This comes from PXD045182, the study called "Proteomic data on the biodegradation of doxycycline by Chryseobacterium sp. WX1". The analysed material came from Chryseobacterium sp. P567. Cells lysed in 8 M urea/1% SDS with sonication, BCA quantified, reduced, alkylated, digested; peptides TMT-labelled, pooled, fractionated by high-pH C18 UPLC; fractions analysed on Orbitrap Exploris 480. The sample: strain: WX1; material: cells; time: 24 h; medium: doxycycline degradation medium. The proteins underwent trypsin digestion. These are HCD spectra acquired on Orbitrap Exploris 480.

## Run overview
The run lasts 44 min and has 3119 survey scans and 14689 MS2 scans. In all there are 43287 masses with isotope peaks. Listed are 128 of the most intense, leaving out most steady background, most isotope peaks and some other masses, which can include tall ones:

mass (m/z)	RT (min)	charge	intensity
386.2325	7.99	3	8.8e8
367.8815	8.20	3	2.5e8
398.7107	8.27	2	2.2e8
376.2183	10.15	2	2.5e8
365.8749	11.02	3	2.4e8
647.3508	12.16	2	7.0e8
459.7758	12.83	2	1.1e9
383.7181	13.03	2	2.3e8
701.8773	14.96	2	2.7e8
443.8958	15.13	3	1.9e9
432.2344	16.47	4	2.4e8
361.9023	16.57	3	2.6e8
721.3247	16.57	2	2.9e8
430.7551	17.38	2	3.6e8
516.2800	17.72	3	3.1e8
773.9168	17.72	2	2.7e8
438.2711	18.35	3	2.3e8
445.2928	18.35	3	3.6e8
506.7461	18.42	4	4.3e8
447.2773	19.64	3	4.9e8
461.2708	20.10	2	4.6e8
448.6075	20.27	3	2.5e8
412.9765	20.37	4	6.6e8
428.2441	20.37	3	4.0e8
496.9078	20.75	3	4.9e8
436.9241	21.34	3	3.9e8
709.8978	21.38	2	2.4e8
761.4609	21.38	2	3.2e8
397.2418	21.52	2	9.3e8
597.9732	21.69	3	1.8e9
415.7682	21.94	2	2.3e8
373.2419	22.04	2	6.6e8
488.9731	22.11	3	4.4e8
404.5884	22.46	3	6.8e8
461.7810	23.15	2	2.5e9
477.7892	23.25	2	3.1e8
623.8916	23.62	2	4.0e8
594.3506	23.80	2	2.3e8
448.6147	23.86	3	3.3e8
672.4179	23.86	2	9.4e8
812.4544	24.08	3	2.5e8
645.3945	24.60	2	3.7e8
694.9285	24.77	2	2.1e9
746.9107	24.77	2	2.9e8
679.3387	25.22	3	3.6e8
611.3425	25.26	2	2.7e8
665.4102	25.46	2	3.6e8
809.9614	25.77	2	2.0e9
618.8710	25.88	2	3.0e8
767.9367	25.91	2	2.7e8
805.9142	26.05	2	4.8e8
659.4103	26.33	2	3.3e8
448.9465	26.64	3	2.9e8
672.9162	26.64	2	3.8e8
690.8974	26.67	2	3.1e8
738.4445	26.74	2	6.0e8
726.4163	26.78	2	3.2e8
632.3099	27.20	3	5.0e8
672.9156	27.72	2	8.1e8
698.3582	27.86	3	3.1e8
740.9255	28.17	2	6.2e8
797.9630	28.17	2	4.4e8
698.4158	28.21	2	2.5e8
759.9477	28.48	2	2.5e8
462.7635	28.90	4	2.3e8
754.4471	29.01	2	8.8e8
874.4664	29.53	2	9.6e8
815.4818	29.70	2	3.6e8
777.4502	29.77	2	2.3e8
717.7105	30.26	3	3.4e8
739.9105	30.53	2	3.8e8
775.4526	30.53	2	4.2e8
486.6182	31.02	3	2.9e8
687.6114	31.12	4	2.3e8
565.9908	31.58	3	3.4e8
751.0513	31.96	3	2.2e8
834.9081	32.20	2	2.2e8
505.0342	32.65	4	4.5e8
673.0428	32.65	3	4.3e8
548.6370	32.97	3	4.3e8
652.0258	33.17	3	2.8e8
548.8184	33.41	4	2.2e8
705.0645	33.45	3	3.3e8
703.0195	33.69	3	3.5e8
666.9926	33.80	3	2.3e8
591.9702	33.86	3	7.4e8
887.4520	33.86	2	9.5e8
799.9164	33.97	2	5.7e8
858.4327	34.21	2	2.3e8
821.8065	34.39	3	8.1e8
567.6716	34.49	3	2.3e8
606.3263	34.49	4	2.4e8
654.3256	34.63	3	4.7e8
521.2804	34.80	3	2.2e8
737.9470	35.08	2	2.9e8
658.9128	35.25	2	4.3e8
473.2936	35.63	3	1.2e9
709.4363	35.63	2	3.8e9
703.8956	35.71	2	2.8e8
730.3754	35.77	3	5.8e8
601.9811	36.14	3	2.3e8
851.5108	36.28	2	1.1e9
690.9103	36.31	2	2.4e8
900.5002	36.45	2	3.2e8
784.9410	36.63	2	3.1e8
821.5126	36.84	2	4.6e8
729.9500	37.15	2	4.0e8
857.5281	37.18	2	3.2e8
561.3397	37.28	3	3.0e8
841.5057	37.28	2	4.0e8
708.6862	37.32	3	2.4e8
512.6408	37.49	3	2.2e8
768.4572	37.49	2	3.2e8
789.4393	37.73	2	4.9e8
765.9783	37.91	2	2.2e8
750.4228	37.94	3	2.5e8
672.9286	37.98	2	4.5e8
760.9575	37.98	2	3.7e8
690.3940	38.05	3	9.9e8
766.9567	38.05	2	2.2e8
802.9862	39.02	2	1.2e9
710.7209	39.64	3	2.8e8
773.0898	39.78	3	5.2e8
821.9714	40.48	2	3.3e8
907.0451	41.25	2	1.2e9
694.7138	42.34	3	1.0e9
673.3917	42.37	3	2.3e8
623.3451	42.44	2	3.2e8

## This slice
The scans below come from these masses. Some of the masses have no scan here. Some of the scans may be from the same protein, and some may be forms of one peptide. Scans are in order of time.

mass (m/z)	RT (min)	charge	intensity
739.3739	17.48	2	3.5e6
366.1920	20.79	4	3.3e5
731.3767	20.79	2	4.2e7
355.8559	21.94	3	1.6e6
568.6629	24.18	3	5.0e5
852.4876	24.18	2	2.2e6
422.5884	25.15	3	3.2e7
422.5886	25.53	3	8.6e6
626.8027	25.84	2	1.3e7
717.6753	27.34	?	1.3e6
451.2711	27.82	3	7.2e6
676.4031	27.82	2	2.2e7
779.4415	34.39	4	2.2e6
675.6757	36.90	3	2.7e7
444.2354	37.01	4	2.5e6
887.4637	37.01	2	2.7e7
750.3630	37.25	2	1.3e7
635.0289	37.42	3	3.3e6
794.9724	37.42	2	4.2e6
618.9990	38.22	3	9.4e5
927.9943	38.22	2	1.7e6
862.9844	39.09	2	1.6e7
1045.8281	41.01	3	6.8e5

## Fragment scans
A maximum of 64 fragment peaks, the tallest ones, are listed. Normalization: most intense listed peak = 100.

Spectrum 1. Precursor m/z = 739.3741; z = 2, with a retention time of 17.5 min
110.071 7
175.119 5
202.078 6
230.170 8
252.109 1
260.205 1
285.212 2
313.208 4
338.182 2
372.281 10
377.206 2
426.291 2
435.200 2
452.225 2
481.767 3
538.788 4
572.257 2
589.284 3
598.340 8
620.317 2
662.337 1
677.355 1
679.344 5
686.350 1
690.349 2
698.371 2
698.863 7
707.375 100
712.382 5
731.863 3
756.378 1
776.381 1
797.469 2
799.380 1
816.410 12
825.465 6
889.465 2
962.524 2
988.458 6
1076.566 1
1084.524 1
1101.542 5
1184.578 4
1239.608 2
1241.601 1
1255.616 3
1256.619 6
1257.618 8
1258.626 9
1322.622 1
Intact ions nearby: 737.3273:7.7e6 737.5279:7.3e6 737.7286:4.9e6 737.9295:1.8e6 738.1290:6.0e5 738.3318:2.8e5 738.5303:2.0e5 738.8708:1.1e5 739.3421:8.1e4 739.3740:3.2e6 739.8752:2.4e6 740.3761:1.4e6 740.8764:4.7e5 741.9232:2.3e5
Top hit: [+229.1629]-M[+15.9949]IGDNIHNYR
ID confidence: 99%
Source protein: L-glutamate gamma-semialdehyde dehydrogenase (pruA, A0A1Z3W2Z1, Chryseobacterium indologenes)
Fragment assignments: {"110.071": "imm(H)", "175.119": "y1", "230.170": "intact tag", "338.182": "y2", "377.206": "b1", "426.291": "b2-CH4SO", "435.200": "y3-NH3", "452.225": "y3", "572.257": "y4-NH3", "589.284": "y4", "598.340": "b4-CH4SO", "662.337": "b4", "707.375": "p-CH4SO²⁺", "712.382": "b5-CH4SO", "776.381": "b5", "799.380": "y6-NH3", "816.410": "y6", "825.465": "b6-CH4SO", "889.465": "b6", "962.524": "b7-CH4SO", "988.458": "y8", "1076.566": "b8-CH4SO", "1084.524": "y9-NH3", "1101.542": "y9"}

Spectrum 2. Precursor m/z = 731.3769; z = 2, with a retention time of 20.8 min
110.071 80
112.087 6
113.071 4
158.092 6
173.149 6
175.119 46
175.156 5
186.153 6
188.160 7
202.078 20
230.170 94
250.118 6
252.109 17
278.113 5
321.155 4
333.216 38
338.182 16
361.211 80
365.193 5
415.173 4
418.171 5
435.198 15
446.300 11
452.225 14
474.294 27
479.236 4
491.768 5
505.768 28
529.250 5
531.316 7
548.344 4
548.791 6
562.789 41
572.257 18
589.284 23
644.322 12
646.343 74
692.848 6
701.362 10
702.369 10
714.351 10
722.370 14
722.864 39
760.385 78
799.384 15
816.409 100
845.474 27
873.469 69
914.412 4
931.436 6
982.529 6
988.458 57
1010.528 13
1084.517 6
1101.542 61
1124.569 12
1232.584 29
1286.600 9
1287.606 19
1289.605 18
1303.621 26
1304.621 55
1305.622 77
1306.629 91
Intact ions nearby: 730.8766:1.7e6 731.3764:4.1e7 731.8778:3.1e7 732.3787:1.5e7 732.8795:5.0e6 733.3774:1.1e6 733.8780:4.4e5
Relative to scan 1, this peptide measures about 15.99 Da lighter. Recurring here: that scan's y1, y2, y3, y4, y6, y8 and y9. Moved by the same mass: that scan's b1 to 361.211, b4 to 646.343, b5 to 760.385, b6 to 873.469.
Top hit: [+229.1629]-MIGDNIHNYR
ID confidence: 99%
Source protein: L-glutamate gamma-semialdehyde dehydrogenase (pruA, A0A1Z3W2Z1, Chryseobacterium indologenes)
Fragment assignments: {"110.071": "imm(H)", "112.087": "imm(R-NH3)", "158.092": "y1-NH3", "175.119": "y1", "230.170": "intact tag", "250.118": "int. NY-CO", "252.109": "int. HN", "278.113": "int. NY", "321.155": "y2-NH3", "333.216": "a1", "338.182": "y2", "361.211": "b1", "365.193": "int. NIH", "415.173": "int. HNY", "435.198": "y3-NH3", "446.300": "a2", "452.225": "y3", "474.294": "b2", "479.236": "int. NIHN", "505.768": "b7²⁺", "531.316": "b3", "562.789": "b8²⁺", "572.257": "y4-NH3", "589.284": "y4", "644.322": "b9²⁺", "646.343": "b4", "702.369": "y5", "722.370": "p-H2O²⁺", "722.864": "p-NH3²⁺", "760.385": "b5", "799.384": "y6-NH3", "816.409": "y6", "845.474": "a6", "873.469": "b6", "914.412": "y7-NH3", "931.436": "y7", "982.529": "a7", "988.458": "y8", "1010.528": "b7", "1084.517": "y9-NH3", "1101.542": "y9", "1124.569": "b8"}

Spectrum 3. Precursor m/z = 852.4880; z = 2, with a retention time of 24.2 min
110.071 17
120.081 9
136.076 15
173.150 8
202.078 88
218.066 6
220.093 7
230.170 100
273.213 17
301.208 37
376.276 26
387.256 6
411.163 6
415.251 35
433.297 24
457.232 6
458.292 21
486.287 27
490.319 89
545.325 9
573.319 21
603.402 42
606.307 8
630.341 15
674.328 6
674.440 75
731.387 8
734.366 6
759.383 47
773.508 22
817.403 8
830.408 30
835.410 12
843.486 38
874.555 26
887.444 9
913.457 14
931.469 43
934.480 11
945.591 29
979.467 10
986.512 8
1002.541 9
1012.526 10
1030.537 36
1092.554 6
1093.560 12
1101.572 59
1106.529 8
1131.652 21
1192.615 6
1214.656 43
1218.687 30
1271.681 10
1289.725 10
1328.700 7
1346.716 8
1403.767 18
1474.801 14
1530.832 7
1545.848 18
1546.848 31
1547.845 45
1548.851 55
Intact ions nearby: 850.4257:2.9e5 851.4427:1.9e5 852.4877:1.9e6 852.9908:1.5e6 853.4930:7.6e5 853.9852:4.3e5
Top hit: [+229.1629]-ANASGEATVAIGGK[+229.1629]
ID confidence: 99%
Source protein: L-glutamate gamma-semialdehyde dehydrogenase (pruA, A0A1Z3W2Z1, Chryseobacterium indologenes)
Fragment assignments: {"230.170": "intact tag", "273.213": "a1", "301.208": "b1", "376.276": "y1", "387.256": "a2", "415.251": "b2", "433.297": "y2", "458.292": "a3", "486.287": "b3", "490.319": "y3", "545.325": "a4", "573.319": "b4", "603.402": "y4", "630.341": "b5", "674.440": "y5", "731.387": "a6", "759.383": "b6", "773.508": "y6", "843.486": "p-H2O²⁺", "874.555": "y7", "913.457": "b8-H2O", "931.469": "b8", "945.591": "y8", "1002.541": "a9", "1012.526": "b9-H2O", "1030.537": "b9", "1101.572": "b10", "1131.652": "y10", "1214.656": "b11", "1218.687": "y11", "1271.681": "b12", "1289.725": "y12", "1328.700": "b13", "1403.767": "y13"}

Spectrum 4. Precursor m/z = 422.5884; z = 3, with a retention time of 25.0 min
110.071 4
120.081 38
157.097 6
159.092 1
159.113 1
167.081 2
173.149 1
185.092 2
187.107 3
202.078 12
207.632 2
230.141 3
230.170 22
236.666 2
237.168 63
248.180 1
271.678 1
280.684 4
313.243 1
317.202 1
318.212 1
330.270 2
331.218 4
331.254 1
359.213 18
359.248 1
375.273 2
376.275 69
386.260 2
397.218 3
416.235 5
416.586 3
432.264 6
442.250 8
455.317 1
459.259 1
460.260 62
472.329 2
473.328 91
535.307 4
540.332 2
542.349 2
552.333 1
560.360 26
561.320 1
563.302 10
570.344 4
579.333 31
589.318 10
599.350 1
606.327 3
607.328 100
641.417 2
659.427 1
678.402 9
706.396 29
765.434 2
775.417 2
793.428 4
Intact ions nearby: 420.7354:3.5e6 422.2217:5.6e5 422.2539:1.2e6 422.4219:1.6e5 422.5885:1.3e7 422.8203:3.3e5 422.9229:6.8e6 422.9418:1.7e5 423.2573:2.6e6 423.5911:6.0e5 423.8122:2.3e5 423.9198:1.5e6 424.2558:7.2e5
Top hit: [+229.1629]-ETFVSPK[+229.1629]
ID confidence: 99%
Source protein: L-glutamate gamma-semialdehyde dehydrogenase (pruA, A0A1Z3W2Z1, Chryseobacterium indologenes)
Fragment assignments: {"120.081": "imm(F)", "157.097": "int. SP-CO", "159.113": "int. VS-CO", "167.081": "int. SP-H2O", "185.092": "int. SP", "187.107": "int. VS", "230.170": "intact tag", "237.168": "y2²⁺", "271.678": "y3-H2O²⁺", "280.684": "y3²⁺", "331.218": "a1", "359.213": "b1", "359.248": "y1-NH3", "376.275": "y1", "416.586": "p-H2O³⁺", "432.264": "a2", "442.250": "b2-H2O", "455.317": "y2-H2O", "460.260": "b2", "473.328": "y2", "542.349": "y3-H2O", "560.360": "y3", "579.333": "a3", "589.318": "b3-H2O", "607.328": "b3", "641.417": "y4-H2O", "659.427": "y4", "678.402": "a4", "706.396": "b4", "765.434": "a5", "775.417": "b5-H2O", "793.428": "b5"}

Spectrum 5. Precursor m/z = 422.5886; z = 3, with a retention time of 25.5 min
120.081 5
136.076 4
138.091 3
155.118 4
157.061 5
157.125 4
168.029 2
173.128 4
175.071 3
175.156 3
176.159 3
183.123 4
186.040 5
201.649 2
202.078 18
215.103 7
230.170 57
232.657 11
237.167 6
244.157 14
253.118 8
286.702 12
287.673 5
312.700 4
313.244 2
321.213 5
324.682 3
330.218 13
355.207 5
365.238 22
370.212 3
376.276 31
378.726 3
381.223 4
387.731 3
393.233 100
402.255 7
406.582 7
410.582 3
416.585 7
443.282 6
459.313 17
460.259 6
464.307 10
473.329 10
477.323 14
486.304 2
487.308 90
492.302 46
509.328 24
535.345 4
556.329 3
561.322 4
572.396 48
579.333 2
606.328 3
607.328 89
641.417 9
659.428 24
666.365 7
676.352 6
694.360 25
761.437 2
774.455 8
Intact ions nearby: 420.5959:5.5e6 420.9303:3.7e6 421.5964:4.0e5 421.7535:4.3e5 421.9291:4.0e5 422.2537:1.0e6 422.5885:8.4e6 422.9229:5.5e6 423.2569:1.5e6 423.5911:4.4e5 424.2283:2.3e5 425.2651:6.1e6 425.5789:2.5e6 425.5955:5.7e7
Top hit: [+229.1629]-ETFSVPK[+229.1629]
ID confidence: 65%
Fragment assignments: {"120.081": "imm(F)", "230.170": "intact tag", "237.167": "y2²⁺", "286.702": "y3²⁺", "321.213": "y4-H2O²⁺", "330.218": "y4²⁺", "376.276": "y1", "416.585": "p-H2O³⁺", "460.259": "b2", "473.329": "y2", "572.396": "y3", "579.333": "a3", "607.328": "b3", "641.417": "y4-H2O", "659.428": "y4", "666.365": "a4", "676.352": "b4-H2O", "694.360": "b4"}

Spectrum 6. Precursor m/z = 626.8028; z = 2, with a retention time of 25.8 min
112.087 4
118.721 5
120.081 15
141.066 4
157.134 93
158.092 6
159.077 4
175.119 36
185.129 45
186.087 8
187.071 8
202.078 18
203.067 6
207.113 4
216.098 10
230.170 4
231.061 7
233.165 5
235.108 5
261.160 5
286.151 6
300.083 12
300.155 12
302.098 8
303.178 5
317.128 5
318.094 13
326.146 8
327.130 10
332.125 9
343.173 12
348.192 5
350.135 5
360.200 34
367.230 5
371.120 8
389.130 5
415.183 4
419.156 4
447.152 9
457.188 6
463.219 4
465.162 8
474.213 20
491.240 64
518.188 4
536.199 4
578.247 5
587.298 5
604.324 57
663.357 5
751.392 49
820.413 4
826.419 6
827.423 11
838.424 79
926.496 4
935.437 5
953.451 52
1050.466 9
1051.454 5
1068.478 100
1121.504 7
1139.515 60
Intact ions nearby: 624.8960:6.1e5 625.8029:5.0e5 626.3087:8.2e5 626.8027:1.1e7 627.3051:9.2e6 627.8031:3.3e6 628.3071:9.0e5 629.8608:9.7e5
Top hit: LADDSFIMGQR
ID confidence: 99%
Source protein: Phenylacetate-CoA oxygenase (AOB46_17305, A0A0N0IUW0, Chryseobacterium indologenes)
Fragment assignments: {"112.087": "imm(R-NH3)", "120.081": "imm(F)", "157.134": "a2", "158.092": "y1-NH3", "159.077": "int. AD-CO", "175.119": "y1", "185.129": "b2", "186.087": "int. GQ", "187.071": "int. AD", "203.067": "int. DS", "207.113": "int. SF-CO", "231.061": "int. DD", "233.165": "int. FI-CO", "235.108": "int. SF", "261.160": "int. FI", "286.151": "y2-NH3", "300.083": "int. DDS-H2O", "300.155": "b3", "302.098": "int. ADD", "303.178": "y2", "317.128": "int. MGQ", "318.094": "int. DDS", "332.125": "int. DSF-H2O", "343.173": "y3-NH3", "348.192": "int. SFI", "350.135": "int. DSF", "360.200": "y3", "389.130": "int. ADDS", "415.183": "b4", "463.219": "int. DSFI", "465.162": "int. DDSF", "474.213": "y4-NH3", "491.240": "y4", "587.298": "y5-NH3", "604.324": "y5", "751.392": "y6", "820.413": "y7-H2O", "838.424": "y7", "935.437": "y8-H2O", "953.451": "y8", "1050.466": "y9-H2O", "1051.454": "y9-NH3", "1068.478": "y9", "1121.504": "y10-H2O", "1139.515": "y10"}

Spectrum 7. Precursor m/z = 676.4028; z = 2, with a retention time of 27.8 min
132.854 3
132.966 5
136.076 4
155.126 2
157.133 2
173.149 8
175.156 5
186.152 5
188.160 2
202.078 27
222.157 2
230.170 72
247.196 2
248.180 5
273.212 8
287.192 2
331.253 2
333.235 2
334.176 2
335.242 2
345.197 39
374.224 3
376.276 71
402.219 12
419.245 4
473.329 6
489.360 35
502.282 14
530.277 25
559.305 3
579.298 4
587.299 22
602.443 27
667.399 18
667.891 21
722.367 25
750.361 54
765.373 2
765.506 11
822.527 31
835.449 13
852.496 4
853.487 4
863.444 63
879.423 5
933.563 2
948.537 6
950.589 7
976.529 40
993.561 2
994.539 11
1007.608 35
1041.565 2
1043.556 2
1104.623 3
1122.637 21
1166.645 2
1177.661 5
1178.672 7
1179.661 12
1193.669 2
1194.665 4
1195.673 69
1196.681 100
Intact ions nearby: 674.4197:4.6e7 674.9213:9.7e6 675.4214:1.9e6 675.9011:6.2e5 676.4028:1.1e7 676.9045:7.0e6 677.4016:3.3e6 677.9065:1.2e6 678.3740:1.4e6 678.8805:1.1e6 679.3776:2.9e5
Top hit: [+229.1629]-DGQGYLIK[+229.1629]
ID confidence: 99%
Source protein: GNAT family N-acetyltransferase (EU348_10545, A0A411DMJ9, Chryseobacterium indologenes)
Fragment assignments: {"136.076": "imm(Y)", "230.170": "intact tag", "334.176": "int. GYL", "345.197": "b1", "374.224": "a2", "376.276": "y1", "402.219": "b2", "489.360": "y2", "502.282": "a3", "530.277": "b3", "559.305": "a4", "587.299": "b4", "602.443": "y3", "667.399": "p-H2O²⁺", "667.891": "p-NH3²⁺", "722.367": "a5", "750.361": "b5", "765.506": "y4", "822.527": "y5", "835.449": "a6", "863.444": "b6", "933.563": "y6-NH3", "948.537": "a7", "950.589": "y6", "976.529": "b7", "1007.608": "y7"}

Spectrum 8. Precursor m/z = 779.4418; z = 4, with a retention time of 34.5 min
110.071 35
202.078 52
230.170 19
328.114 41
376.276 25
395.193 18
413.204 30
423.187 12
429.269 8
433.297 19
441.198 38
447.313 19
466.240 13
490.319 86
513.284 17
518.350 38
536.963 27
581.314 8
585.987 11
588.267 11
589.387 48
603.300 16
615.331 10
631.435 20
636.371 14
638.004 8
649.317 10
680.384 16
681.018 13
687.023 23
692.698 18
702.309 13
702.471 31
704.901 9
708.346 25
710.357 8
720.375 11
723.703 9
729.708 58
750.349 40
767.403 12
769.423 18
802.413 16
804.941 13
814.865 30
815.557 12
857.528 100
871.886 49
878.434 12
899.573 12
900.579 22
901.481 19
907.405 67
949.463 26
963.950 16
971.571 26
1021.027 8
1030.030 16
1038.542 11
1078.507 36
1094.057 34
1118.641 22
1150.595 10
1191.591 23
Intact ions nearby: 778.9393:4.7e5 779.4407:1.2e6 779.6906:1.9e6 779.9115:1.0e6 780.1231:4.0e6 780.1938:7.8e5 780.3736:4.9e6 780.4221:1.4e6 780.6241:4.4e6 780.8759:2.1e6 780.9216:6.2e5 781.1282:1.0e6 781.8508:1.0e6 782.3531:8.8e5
Top hit: [+229.1629]-K[+229.1629]GSSPNIEHEAFSSEQIILVGGK[+229.1629]
ID confidence: 99%
Source protein: LysR family transcriptional regulator (EU348_15635, A0A411DQ74, Chryseobacterium indologenes)
Fragment assignments: {"110.071": "imm(H)", "230.170": "intact tag", "376.276": "y1", "433.297": "y2", "490.319": "y3", "513.284": "b10³⁺", "536.963": "b11³⁺", "585.987": "b12³⁺", "589.387": "y4", "636.371": "b8²⁺", "687.023": "b15³⁺", "702.471": "y5", "704.901": "b9²⁺", "729.708": "b16³⁺", "767.403": "b17³⁺", "769.423": "b10²⁺", "804.941": "b11²⁺", "815.557": "y6", "1021.027": "b15-H2O²⁺", "1030.030": "b15²⁺", "1094.057": "b16²⁺", "1150.595": "b17²⁺"}

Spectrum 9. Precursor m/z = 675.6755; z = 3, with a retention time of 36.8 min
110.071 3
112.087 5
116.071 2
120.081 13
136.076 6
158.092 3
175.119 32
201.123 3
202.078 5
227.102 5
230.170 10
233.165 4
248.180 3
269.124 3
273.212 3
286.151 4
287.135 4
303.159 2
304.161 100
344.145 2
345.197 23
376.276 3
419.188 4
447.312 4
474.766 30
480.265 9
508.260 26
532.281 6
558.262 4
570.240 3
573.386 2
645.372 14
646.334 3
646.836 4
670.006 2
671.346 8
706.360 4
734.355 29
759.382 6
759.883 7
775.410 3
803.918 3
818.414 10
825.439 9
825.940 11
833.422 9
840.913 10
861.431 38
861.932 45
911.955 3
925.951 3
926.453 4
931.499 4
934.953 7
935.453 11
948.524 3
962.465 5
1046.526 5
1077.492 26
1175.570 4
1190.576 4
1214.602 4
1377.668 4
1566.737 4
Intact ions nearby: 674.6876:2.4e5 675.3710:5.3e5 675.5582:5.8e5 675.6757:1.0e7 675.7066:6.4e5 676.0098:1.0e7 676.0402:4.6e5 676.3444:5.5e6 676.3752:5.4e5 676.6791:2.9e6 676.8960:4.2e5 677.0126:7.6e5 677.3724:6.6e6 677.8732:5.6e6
Top hit: [+229.1629]-DYPEVEDLFIRDER
ID confidence: 99%
Source protein: GNAT family N-acetyltransferase (EU348_10545, A0A411DMJ9, Chryseobacterium indologenes)
Fragment assignments: {"112.087": "imm(R-NH3)", "120.081": "imm(F)", "136.076": "imm(Y)", "158.092": "y1-NH3", "175.119": "y1", "227.102": "int. PE", "230.170": "intact tag", "286.151": "y2-H2O", "287.135": "y2-NH3", "304.161": "y2", "344.145": "int. VED", "345.197": "b1", "419.188": "y3", "474.766": "y7²⁺", "480.265": "a2", "508.260": "b2", "532.281": "y8²⁺", "558.262": "y4-NH3", "570.240": "int. PEVED", "646.334": "y10²⁺", "646.836": "y10²⁺+i", "671.346": "y5-NH3", "706.360": "a4", "734.355": "b4", "759.382": "y12²⁺", "759.883": "y12²⁺+i", "803.918": "b11²⁺", "818.414": "y6-NH3", "833.422": "b5", "840.913": "y13²⁺", "861.431": "b12²⁺", "861.932": "b12²⁺+i", "925.951": "b13²⁺", "926.453": "b13²⁺+i", "931.499": "y7-NH3", "948.524": "y7", "962.465": "b6", "1046.526": "y8-NH3", "1077.492": "b7", "1175.570": "y9-NH3", "1190.576": "b8"}

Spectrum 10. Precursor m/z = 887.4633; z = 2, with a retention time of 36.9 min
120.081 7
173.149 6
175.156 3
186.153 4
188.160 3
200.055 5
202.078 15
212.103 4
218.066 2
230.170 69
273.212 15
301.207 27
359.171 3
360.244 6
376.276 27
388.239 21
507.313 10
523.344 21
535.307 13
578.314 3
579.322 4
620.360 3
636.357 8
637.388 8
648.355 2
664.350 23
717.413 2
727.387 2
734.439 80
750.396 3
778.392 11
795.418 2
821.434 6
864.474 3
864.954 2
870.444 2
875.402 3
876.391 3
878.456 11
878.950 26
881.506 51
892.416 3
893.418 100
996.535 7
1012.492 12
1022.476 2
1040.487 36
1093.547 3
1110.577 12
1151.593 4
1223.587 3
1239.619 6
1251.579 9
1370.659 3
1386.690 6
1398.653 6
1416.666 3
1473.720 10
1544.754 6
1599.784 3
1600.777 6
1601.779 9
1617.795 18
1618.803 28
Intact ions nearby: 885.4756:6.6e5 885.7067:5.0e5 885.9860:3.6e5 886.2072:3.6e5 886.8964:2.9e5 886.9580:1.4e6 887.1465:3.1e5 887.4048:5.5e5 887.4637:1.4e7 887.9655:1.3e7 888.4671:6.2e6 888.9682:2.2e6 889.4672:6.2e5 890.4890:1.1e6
Top hit: [+229.1629]-ASFENDFPNFK[+229.1629]
ID confidence: 99%
Source protein: GNAT family N-acetyltransferase (EU348_10545, A0A411DMJ9, Chryseobacterium indologenes)
Fragment assignments: {"120.081": "imm(F)", "212.103": "int. PN", "230.170": "intact tag", "273.212": "a1", "301.207": "b1", "359.171": "int. FPN", "360.244": "a2", "376.276": "y1", "388.239": "b2", "507.313": "a3", "523.344": "y2", "535.307": "b3", "620.360": "y3-NH3", "636.357": "a4", "637.388": "y3", "664.350": "b4", "717.413": "y4-NH3", "734.439": "y4", "750.396": "a5", "778.392": "b5", "864.474": "y5-NH3", "875.402": "b6-H2O", "876.391": "b6-NH3", "878.456": "p-H2O²⁺", "878.950": "p-NH3²⁺", "881.506": "y5", "893.418": "b6", "996.535": "y6", "1012.492": "a7", "1022.476": "b7-H2O", "1040.487": "b7", "1093.547": "y7-NH3", "1110.577": "y7", "1223.587": "a9", "1239.619": "y8", "1251.579": "b9", "1370.659": "a10", "1386.690": "y9", "1398.653": "b10", "1473.720": "y10"}

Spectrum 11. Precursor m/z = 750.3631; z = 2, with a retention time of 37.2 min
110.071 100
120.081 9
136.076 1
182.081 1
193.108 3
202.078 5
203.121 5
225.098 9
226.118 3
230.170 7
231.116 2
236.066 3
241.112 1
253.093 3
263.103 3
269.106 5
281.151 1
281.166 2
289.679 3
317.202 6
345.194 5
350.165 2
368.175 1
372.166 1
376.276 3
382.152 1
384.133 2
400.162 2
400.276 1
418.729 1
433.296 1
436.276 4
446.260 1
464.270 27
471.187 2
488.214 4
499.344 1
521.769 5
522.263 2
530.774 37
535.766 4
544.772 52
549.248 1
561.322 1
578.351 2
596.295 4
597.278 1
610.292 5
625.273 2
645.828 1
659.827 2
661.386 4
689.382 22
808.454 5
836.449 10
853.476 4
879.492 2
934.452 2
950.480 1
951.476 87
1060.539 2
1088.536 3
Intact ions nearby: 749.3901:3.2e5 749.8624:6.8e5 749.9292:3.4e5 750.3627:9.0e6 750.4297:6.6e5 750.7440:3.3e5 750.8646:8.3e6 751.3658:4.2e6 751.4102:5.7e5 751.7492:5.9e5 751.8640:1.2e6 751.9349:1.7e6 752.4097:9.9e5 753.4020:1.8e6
Top hit: [+229.1629]-SFPQFDHMVY
ID confidence: 99%
Source protein: Glycosyltransferase (EU348_17380, A0A411DR99, Chryseobacterium indologenes)
Fragment assignments: {"110.071": "imm(H)", "120.081": "imm(F)", "136.076": "imm(Y)", "182.081": "y1", "203.121": "int. MV-CO", "225.098": "int. DH-CO", "226.118": "int. PQ", "230.170": "intact tag", "231.116": "int. MV", "241.112": "int. HM-CO", "253.093": "int. DH", "263.103": "int. FD", "269.106": "int. HM", "281.151": "y2", "317.202": "b1", "368.175": "int. HMV", "384.133": "int. DHM", "400.162": "int. FDH", "436.276": "a2", "446.260": "b2-H2O", "464.270": "b2", "488.214": "int. PQFD", "535.766": "b7-H2O²⁺", "544.772": "b7²⁺", "549.248": "y4", "561.322": "b3", "610.292": "b8²⁺", "625.273": "int. PQFDH", "659.827": "b9²⁺", "661.386": "a4", "689.382": "b4", "808.454": "a5", "836.449": "b5", "934.452": "b6-NH3", "951.476": "b6", "1060.539": "a7", "1088.536": "b7"}

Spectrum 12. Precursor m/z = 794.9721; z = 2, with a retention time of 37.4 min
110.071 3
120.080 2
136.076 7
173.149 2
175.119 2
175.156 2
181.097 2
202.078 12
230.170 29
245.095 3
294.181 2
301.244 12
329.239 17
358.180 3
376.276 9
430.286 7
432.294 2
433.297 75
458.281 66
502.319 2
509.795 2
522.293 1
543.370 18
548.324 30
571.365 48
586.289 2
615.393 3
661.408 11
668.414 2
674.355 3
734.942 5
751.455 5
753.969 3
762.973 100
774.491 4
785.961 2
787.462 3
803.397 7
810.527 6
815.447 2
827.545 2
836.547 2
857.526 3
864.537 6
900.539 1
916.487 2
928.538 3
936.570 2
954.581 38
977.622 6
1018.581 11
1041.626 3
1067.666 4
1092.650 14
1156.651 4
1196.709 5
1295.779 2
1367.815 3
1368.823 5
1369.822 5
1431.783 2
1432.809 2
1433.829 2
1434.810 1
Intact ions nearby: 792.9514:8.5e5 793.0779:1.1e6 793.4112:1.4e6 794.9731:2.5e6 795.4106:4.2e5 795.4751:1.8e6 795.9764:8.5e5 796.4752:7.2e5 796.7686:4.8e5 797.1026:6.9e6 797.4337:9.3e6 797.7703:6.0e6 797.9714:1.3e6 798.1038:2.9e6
Top hit: [+229.1629]-VEIPM[+15.9949]IIN[+0.9840]GK[+229.1629]
ID confidence: 99%
Source protein: L-glutamate gamma-semialdehyde dehydrogenase (pruA, A0A1Z3W2Z1, Chryseobacterium indologenes)
Fragment assignments: {"230.170": "intact tag", "245.095": "int. PM[+15.9949]", "301.244": "a1", "329.239": "b1", "358.180": "int. IPM[+15.9949]", "376.276": "y1", "430.286": "a2", "433.297": "y2", "458.281": "b2", "509.795": "y7²⁺", "543.370": "a3", "548.324": "y3", "571.365": "b3", "586.289": "int. PM[+15.9949]IIN[+0.9840]", "661.408": "y4", "668.414": "b4", "751.455": "b5-CH4SO", "762.973": "p-CH4SO²⁺", "774.491": "y5", "785.961": "p-H2O²⁺", "787.462": "a5", "815.447": "b5", "857.526": "y6-CH4SO", "864.537": "b6-CH4SO", "900.539": "a6", "928.538": "b6", "954.581": "y7-CH4SO", "977.622": "b7-CH4SO", "1018.581": "y7", "1041.626": "b7", "1067.666": "y8-CH4SO", "1092.650": "b8-CH4SO", "1156.651": "b8", "1196.709": "y9-CH4SO"}

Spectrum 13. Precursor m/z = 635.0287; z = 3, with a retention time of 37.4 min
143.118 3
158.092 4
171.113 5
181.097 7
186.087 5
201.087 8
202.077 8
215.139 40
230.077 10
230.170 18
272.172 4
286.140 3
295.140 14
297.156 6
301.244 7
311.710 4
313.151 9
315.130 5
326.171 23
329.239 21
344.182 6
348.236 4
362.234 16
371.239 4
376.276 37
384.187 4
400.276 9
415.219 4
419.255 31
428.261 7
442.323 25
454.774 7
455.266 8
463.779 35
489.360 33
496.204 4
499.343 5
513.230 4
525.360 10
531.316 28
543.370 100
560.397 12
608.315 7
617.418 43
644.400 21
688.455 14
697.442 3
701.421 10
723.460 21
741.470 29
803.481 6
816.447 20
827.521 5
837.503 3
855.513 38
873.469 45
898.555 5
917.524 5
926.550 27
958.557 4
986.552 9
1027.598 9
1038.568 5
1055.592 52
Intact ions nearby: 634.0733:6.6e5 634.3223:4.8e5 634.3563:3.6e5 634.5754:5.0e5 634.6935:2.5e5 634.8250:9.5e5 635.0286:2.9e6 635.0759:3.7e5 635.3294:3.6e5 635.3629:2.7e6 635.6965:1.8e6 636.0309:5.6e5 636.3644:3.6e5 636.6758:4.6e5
Top hit: [+229.1629]-VAMLGDGLNDAGALK[+229.1629]
ID confidence: 99%
Source protein: HAD family hydrolase (EU348_13235, A0A411DP57, Chryseobacterium indologenes)
Fragment assignments: {"143.118": "int. LG-CO", "171.113": "int. LG", "230.077": "int. ND", "230.170": "intact tag", "286.140": "int. LGD", "301.244": "a1", "315.130": "int. DAGA", "329.239": "b1", "376.276": "y1", "400.276": "b2", "489.360": "y2", "531.316": "b3", "543.370": "y3-NH3", "560.397": "y3", "617.418": "y4", "644.400": "b4", "688.455": "y5", "701.421": "b5", "803.481": "y6", "816.447": "b6", "873.469": "b7", "917.524": "y7", "958.557": "a8", "986.552": "b8"}

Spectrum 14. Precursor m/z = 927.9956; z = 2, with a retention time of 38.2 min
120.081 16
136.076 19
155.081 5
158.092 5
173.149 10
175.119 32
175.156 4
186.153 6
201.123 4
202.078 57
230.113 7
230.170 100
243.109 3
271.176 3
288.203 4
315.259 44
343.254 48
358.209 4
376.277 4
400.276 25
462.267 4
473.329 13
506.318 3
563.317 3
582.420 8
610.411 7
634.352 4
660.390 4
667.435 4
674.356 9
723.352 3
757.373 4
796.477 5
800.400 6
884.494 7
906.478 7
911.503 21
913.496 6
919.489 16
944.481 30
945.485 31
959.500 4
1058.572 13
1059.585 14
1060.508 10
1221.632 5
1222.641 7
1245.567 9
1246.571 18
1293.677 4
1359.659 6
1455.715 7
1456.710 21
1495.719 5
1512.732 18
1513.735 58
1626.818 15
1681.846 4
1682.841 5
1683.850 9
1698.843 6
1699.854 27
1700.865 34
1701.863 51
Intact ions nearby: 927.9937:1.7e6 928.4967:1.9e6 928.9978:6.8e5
Top hit: [+229.1629]-IGPLGEDFYATSSIR
ID confidence: 99%
Source protein: GNAT family N-acetyltransferase (EU348_10545, A0A411DMJ9, Chryseobacterium indologenes)
Fragment assignments: {"120.081": "imm(F)", "136.076": "imm(Y)", "158.092": "y1-NH3", "175.119": "y1", "230.170": "intact tag", "271.176": "y2-NH3", "288.203": "y2", "315.259": "a1", "343.254": "b1", "358.209": "y3-NH3", "400.276": "b2", "462.267": "y4", "563.317": "y5", "582.420": "a4", "610.411": "b4", "634.352": "y6", "667.435": "b5", "796.477": "b6", "911.503": "b7", "919.489": "p-NH3²⁺", "944.481": "y8", "945.485": "y8+i", "1058.572": "b8", "1059.585": "b8+i", "1221.632": "b9", "1222.641": "b9+i", "1245.567": "y11", "1455.715": "y13", "1495.719": "y14-NH3", "1512.732": "y14"}

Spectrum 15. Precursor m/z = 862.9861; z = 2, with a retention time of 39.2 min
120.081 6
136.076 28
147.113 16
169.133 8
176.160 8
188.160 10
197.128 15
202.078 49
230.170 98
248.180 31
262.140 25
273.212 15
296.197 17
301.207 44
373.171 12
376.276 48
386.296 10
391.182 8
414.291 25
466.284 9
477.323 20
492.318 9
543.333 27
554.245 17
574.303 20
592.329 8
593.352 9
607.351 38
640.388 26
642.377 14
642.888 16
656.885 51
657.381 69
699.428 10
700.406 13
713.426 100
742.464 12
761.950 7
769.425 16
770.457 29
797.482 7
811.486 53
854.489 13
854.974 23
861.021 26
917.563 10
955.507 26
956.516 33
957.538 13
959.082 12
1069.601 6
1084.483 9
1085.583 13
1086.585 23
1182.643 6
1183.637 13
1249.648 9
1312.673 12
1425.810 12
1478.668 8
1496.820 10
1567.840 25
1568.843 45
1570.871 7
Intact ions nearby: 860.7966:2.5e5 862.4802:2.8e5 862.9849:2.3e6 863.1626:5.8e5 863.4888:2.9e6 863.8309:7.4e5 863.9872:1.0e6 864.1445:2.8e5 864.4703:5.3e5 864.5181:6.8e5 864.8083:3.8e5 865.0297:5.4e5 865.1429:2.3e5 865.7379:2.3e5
Top hit: [+229.1629]-AIENIWEYTK[+229.1629]
ID confidence: 99%
Source protein: Phenylacetate-CoA oxygenase (AOB46_17305, A0A0N0IUW0, Chryseobacterium indologenes)
Fragment assignments: {"136.076": "imm(Y)", "230.170": "intact tag", "273.212": "a1", "301.207": "b1", "376.276": "y1", "386.296": "a2", "414.291": "b2", "477.323": "y2", "543.333": "b3", "640.388": "y3", "657.381": "b4", "742.464": "a5", "769.425": "y4", "770.457": "b5", "955.507": "y5", "1085.583": "b7", "1182.643": "y7"}

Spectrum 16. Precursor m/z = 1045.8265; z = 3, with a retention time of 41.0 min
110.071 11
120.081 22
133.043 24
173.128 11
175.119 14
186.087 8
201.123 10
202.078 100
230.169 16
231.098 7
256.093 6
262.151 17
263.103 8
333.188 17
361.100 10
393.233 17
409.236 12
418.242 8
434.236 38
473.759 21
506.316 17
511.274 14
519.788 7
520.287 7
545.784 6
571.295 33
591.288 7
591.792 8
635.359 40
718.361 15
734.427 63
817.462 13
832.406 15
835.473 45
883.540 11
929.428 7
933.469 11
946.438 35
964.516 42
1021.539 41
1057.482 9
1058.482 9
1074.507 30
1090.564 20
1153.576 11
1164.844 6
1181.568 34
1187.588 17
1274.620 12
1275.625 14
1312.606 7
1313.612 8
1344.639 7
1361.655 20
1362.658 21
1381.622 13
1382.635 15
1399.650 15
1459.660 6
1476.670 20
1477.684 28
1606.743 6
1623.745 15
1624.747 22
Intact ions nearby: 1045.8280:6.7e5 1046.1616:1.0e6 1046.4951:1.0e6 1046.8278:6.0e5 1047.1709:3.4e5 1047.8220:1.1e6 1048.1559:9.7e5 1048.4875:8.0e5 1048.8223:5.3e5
Top hit: [+229.1629]-YIEVTEGC[+57.0215]MSLFDSSLQNNFHTASR
ID confidence: 99%
Source protein: Alpha-amylase (EU348_01395, A0A411DHQ8, Chryseobacterium indologenes)
Fragment assignments: {"110.071": "imm(H)", "120.081": "imm(F)", "133.043": "imm(C(cam))", "173.128": "int. VT-CO", "175.119": "y1", "201.123": "int. VT", "230.169": "intact tag", "231.098": "int. TE", "262.151": "y2", "263.103": "int. FD", "333.188": "y3", "393.233": "b1", "434.236": "y4", "506.316": "b2", "571.295": "y5", "635.359": "b3", "718.361": "y6", "734.427": "b4", "817.462": "b5-H2O", "832.406": "y7", "835.473": "b5", "929.428": "y8-NH3", "946.438": "y8", "964.516": "b6", "1021.539": "b7", "1057.482": "y9-NH3", "1058.482": "y9-NH3+i", "1074.507": "y9", "1153.576": "a8", "1181.568": "b8", "1187.588": "y10", "1274.620": "y11", "1275.625": "y11+i", "1312.606": "b9", "1313.612": "b9+i", "1344.639": "y12-NH3", "1361.655": "y12", "1362.658": "y12+i", "1381.622": "b10-H2O", "1382.635": "b10-H2O+i", "1399.650": "b10", "1459.660": "y13-NH3", "1476.670": "y13", "1477.684": "y13+i", "1623.745": "y14", "1624.747": "y14+i"}

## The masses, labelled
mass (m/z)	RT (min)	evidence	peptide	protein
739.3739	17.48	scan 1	[+229.1629]-M[+15.9949]IGDNIHNYR	pruA
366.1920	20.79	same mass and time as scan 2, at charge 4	[+229.1629]-MIGDNIHNYR	pruA
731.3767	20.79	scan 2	[+229.1629]-MIGDNIHNYR	pruA
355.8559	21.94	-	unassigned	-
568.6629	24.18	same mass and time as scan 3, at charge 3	[+229.1629]-ANASGEATVAIGGK[+229.1629]	pruA
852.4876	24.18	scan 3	[+229.1629]-ANASGEATVAIGGK[+229.1629]	pruA
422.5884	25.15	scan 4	[+229.1629]-ETFVSPK[+229.1629]	pruA
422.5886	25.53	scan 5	[+229.1629]-ETFSVPK[+229.1629] (uncertain)	-
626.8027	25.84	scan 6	LADDSFIMGQR	Phenylacetate-CoA oxygenase (A0A0N0IUW0)
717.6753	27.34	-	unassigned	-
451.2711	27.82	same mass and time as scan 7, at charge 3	[+229.1629]-DGQGYLIK[+229.1629]	GNAT family N-acetyltransferase (A0A411DMJ9)
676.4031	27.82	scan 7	[+229.1629]-DGQGYLIK[+229.1629]	GNAT family N-acetyltransferase (A0A411DMJ9)
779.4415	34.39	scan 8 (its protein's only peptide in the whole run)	[+229.1629]-K[+229.1629]GSSPNIEHEAFSSEQIILVGGK[+229.1629]	LysR family transcriptional regulator (A0A411DQ74) (rests on one peptide)
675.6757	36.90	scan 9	[+229.1629]-DYPEVEDLFIRDER	GNAT family N-acetyltransferase (A0A411DMJ9)
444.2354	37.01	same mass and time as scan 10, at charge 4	[+229.1629]-ASFENDFPNFK[+229.1629]	GNAT family N-acetyltransferase (A0A411DMJ9)
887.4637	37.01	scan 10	[+229.1629]-ASFENDFPNFK[+229.1629]	GNAT family N-acetyltransferase (A0A411DMJ9)
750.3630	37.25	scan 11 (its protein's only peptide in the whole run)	[+229.1629]-SFPQFDHMVY	Glycosyltransferase (A0A411DR99) (rests on one peptide)
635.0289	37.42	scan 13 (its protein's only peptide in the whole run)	[+229.1629]-VAMLGDGLNDAGALK[+229.1629]	HAD family hydrolase (A0A411DP57) (rests on one peptide)
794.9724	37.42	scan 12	[+229.1629]-VEIPM[+15.9949]IIN[+0.9840]GK[+229.1629]	pruA
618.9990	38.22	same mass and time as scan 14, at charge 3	[+229.1629]-IGPLGEDFYATSSIR	GNAT family N-acetyltransferase (A0A411DMJ9)
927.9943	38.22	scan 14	[+229.1629]-IGPLGEDFYATSSIR	GNAT family N-acetyltransferase (A0A411DMJ9)
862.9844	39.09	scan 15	[+229.1629]-AIENIWEYTK[+229.1629]	Phenylacetate-CoA oxygenase (A0A0N0IUW0)
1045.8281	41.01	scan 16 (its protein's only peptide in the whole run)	[+229.1629]-YIEVTEGC[+57.0215]MSLFDSSLQNNFHTASR	Alpha-amylase (A0A411DHQ8) (rests on one peptide)

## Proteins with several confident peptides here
- Scans 1, 2, 3, 4 and 12: 4 peptides of L-glutamate gamma-semialdehyde dehydrogenase (pruA, A0A1Z3W2Z1, Chryseobacterium indologenes). These scans cover residues 41-50, 276-285, 385-398 and 527-533 of its 541 residues.
- Scans 6 and 15: 2 peptides of Phenylacetate-CoA oxygenase (AOB46_17305, A0A0N0IUW0, Chryseobacterium indologenes). These scans cover residues 11-21 and 159-168 of its 249 residues.
- Scans 7, 9, 10 and 14: 4 peptides of GNAT family N-acetyltransferase (EU348_10545, A0A411DMJ9, Chryseobacterium indologenes). These scans cover residues 271-285, 331-341, 463-470 and 483-496 of its 802 residues.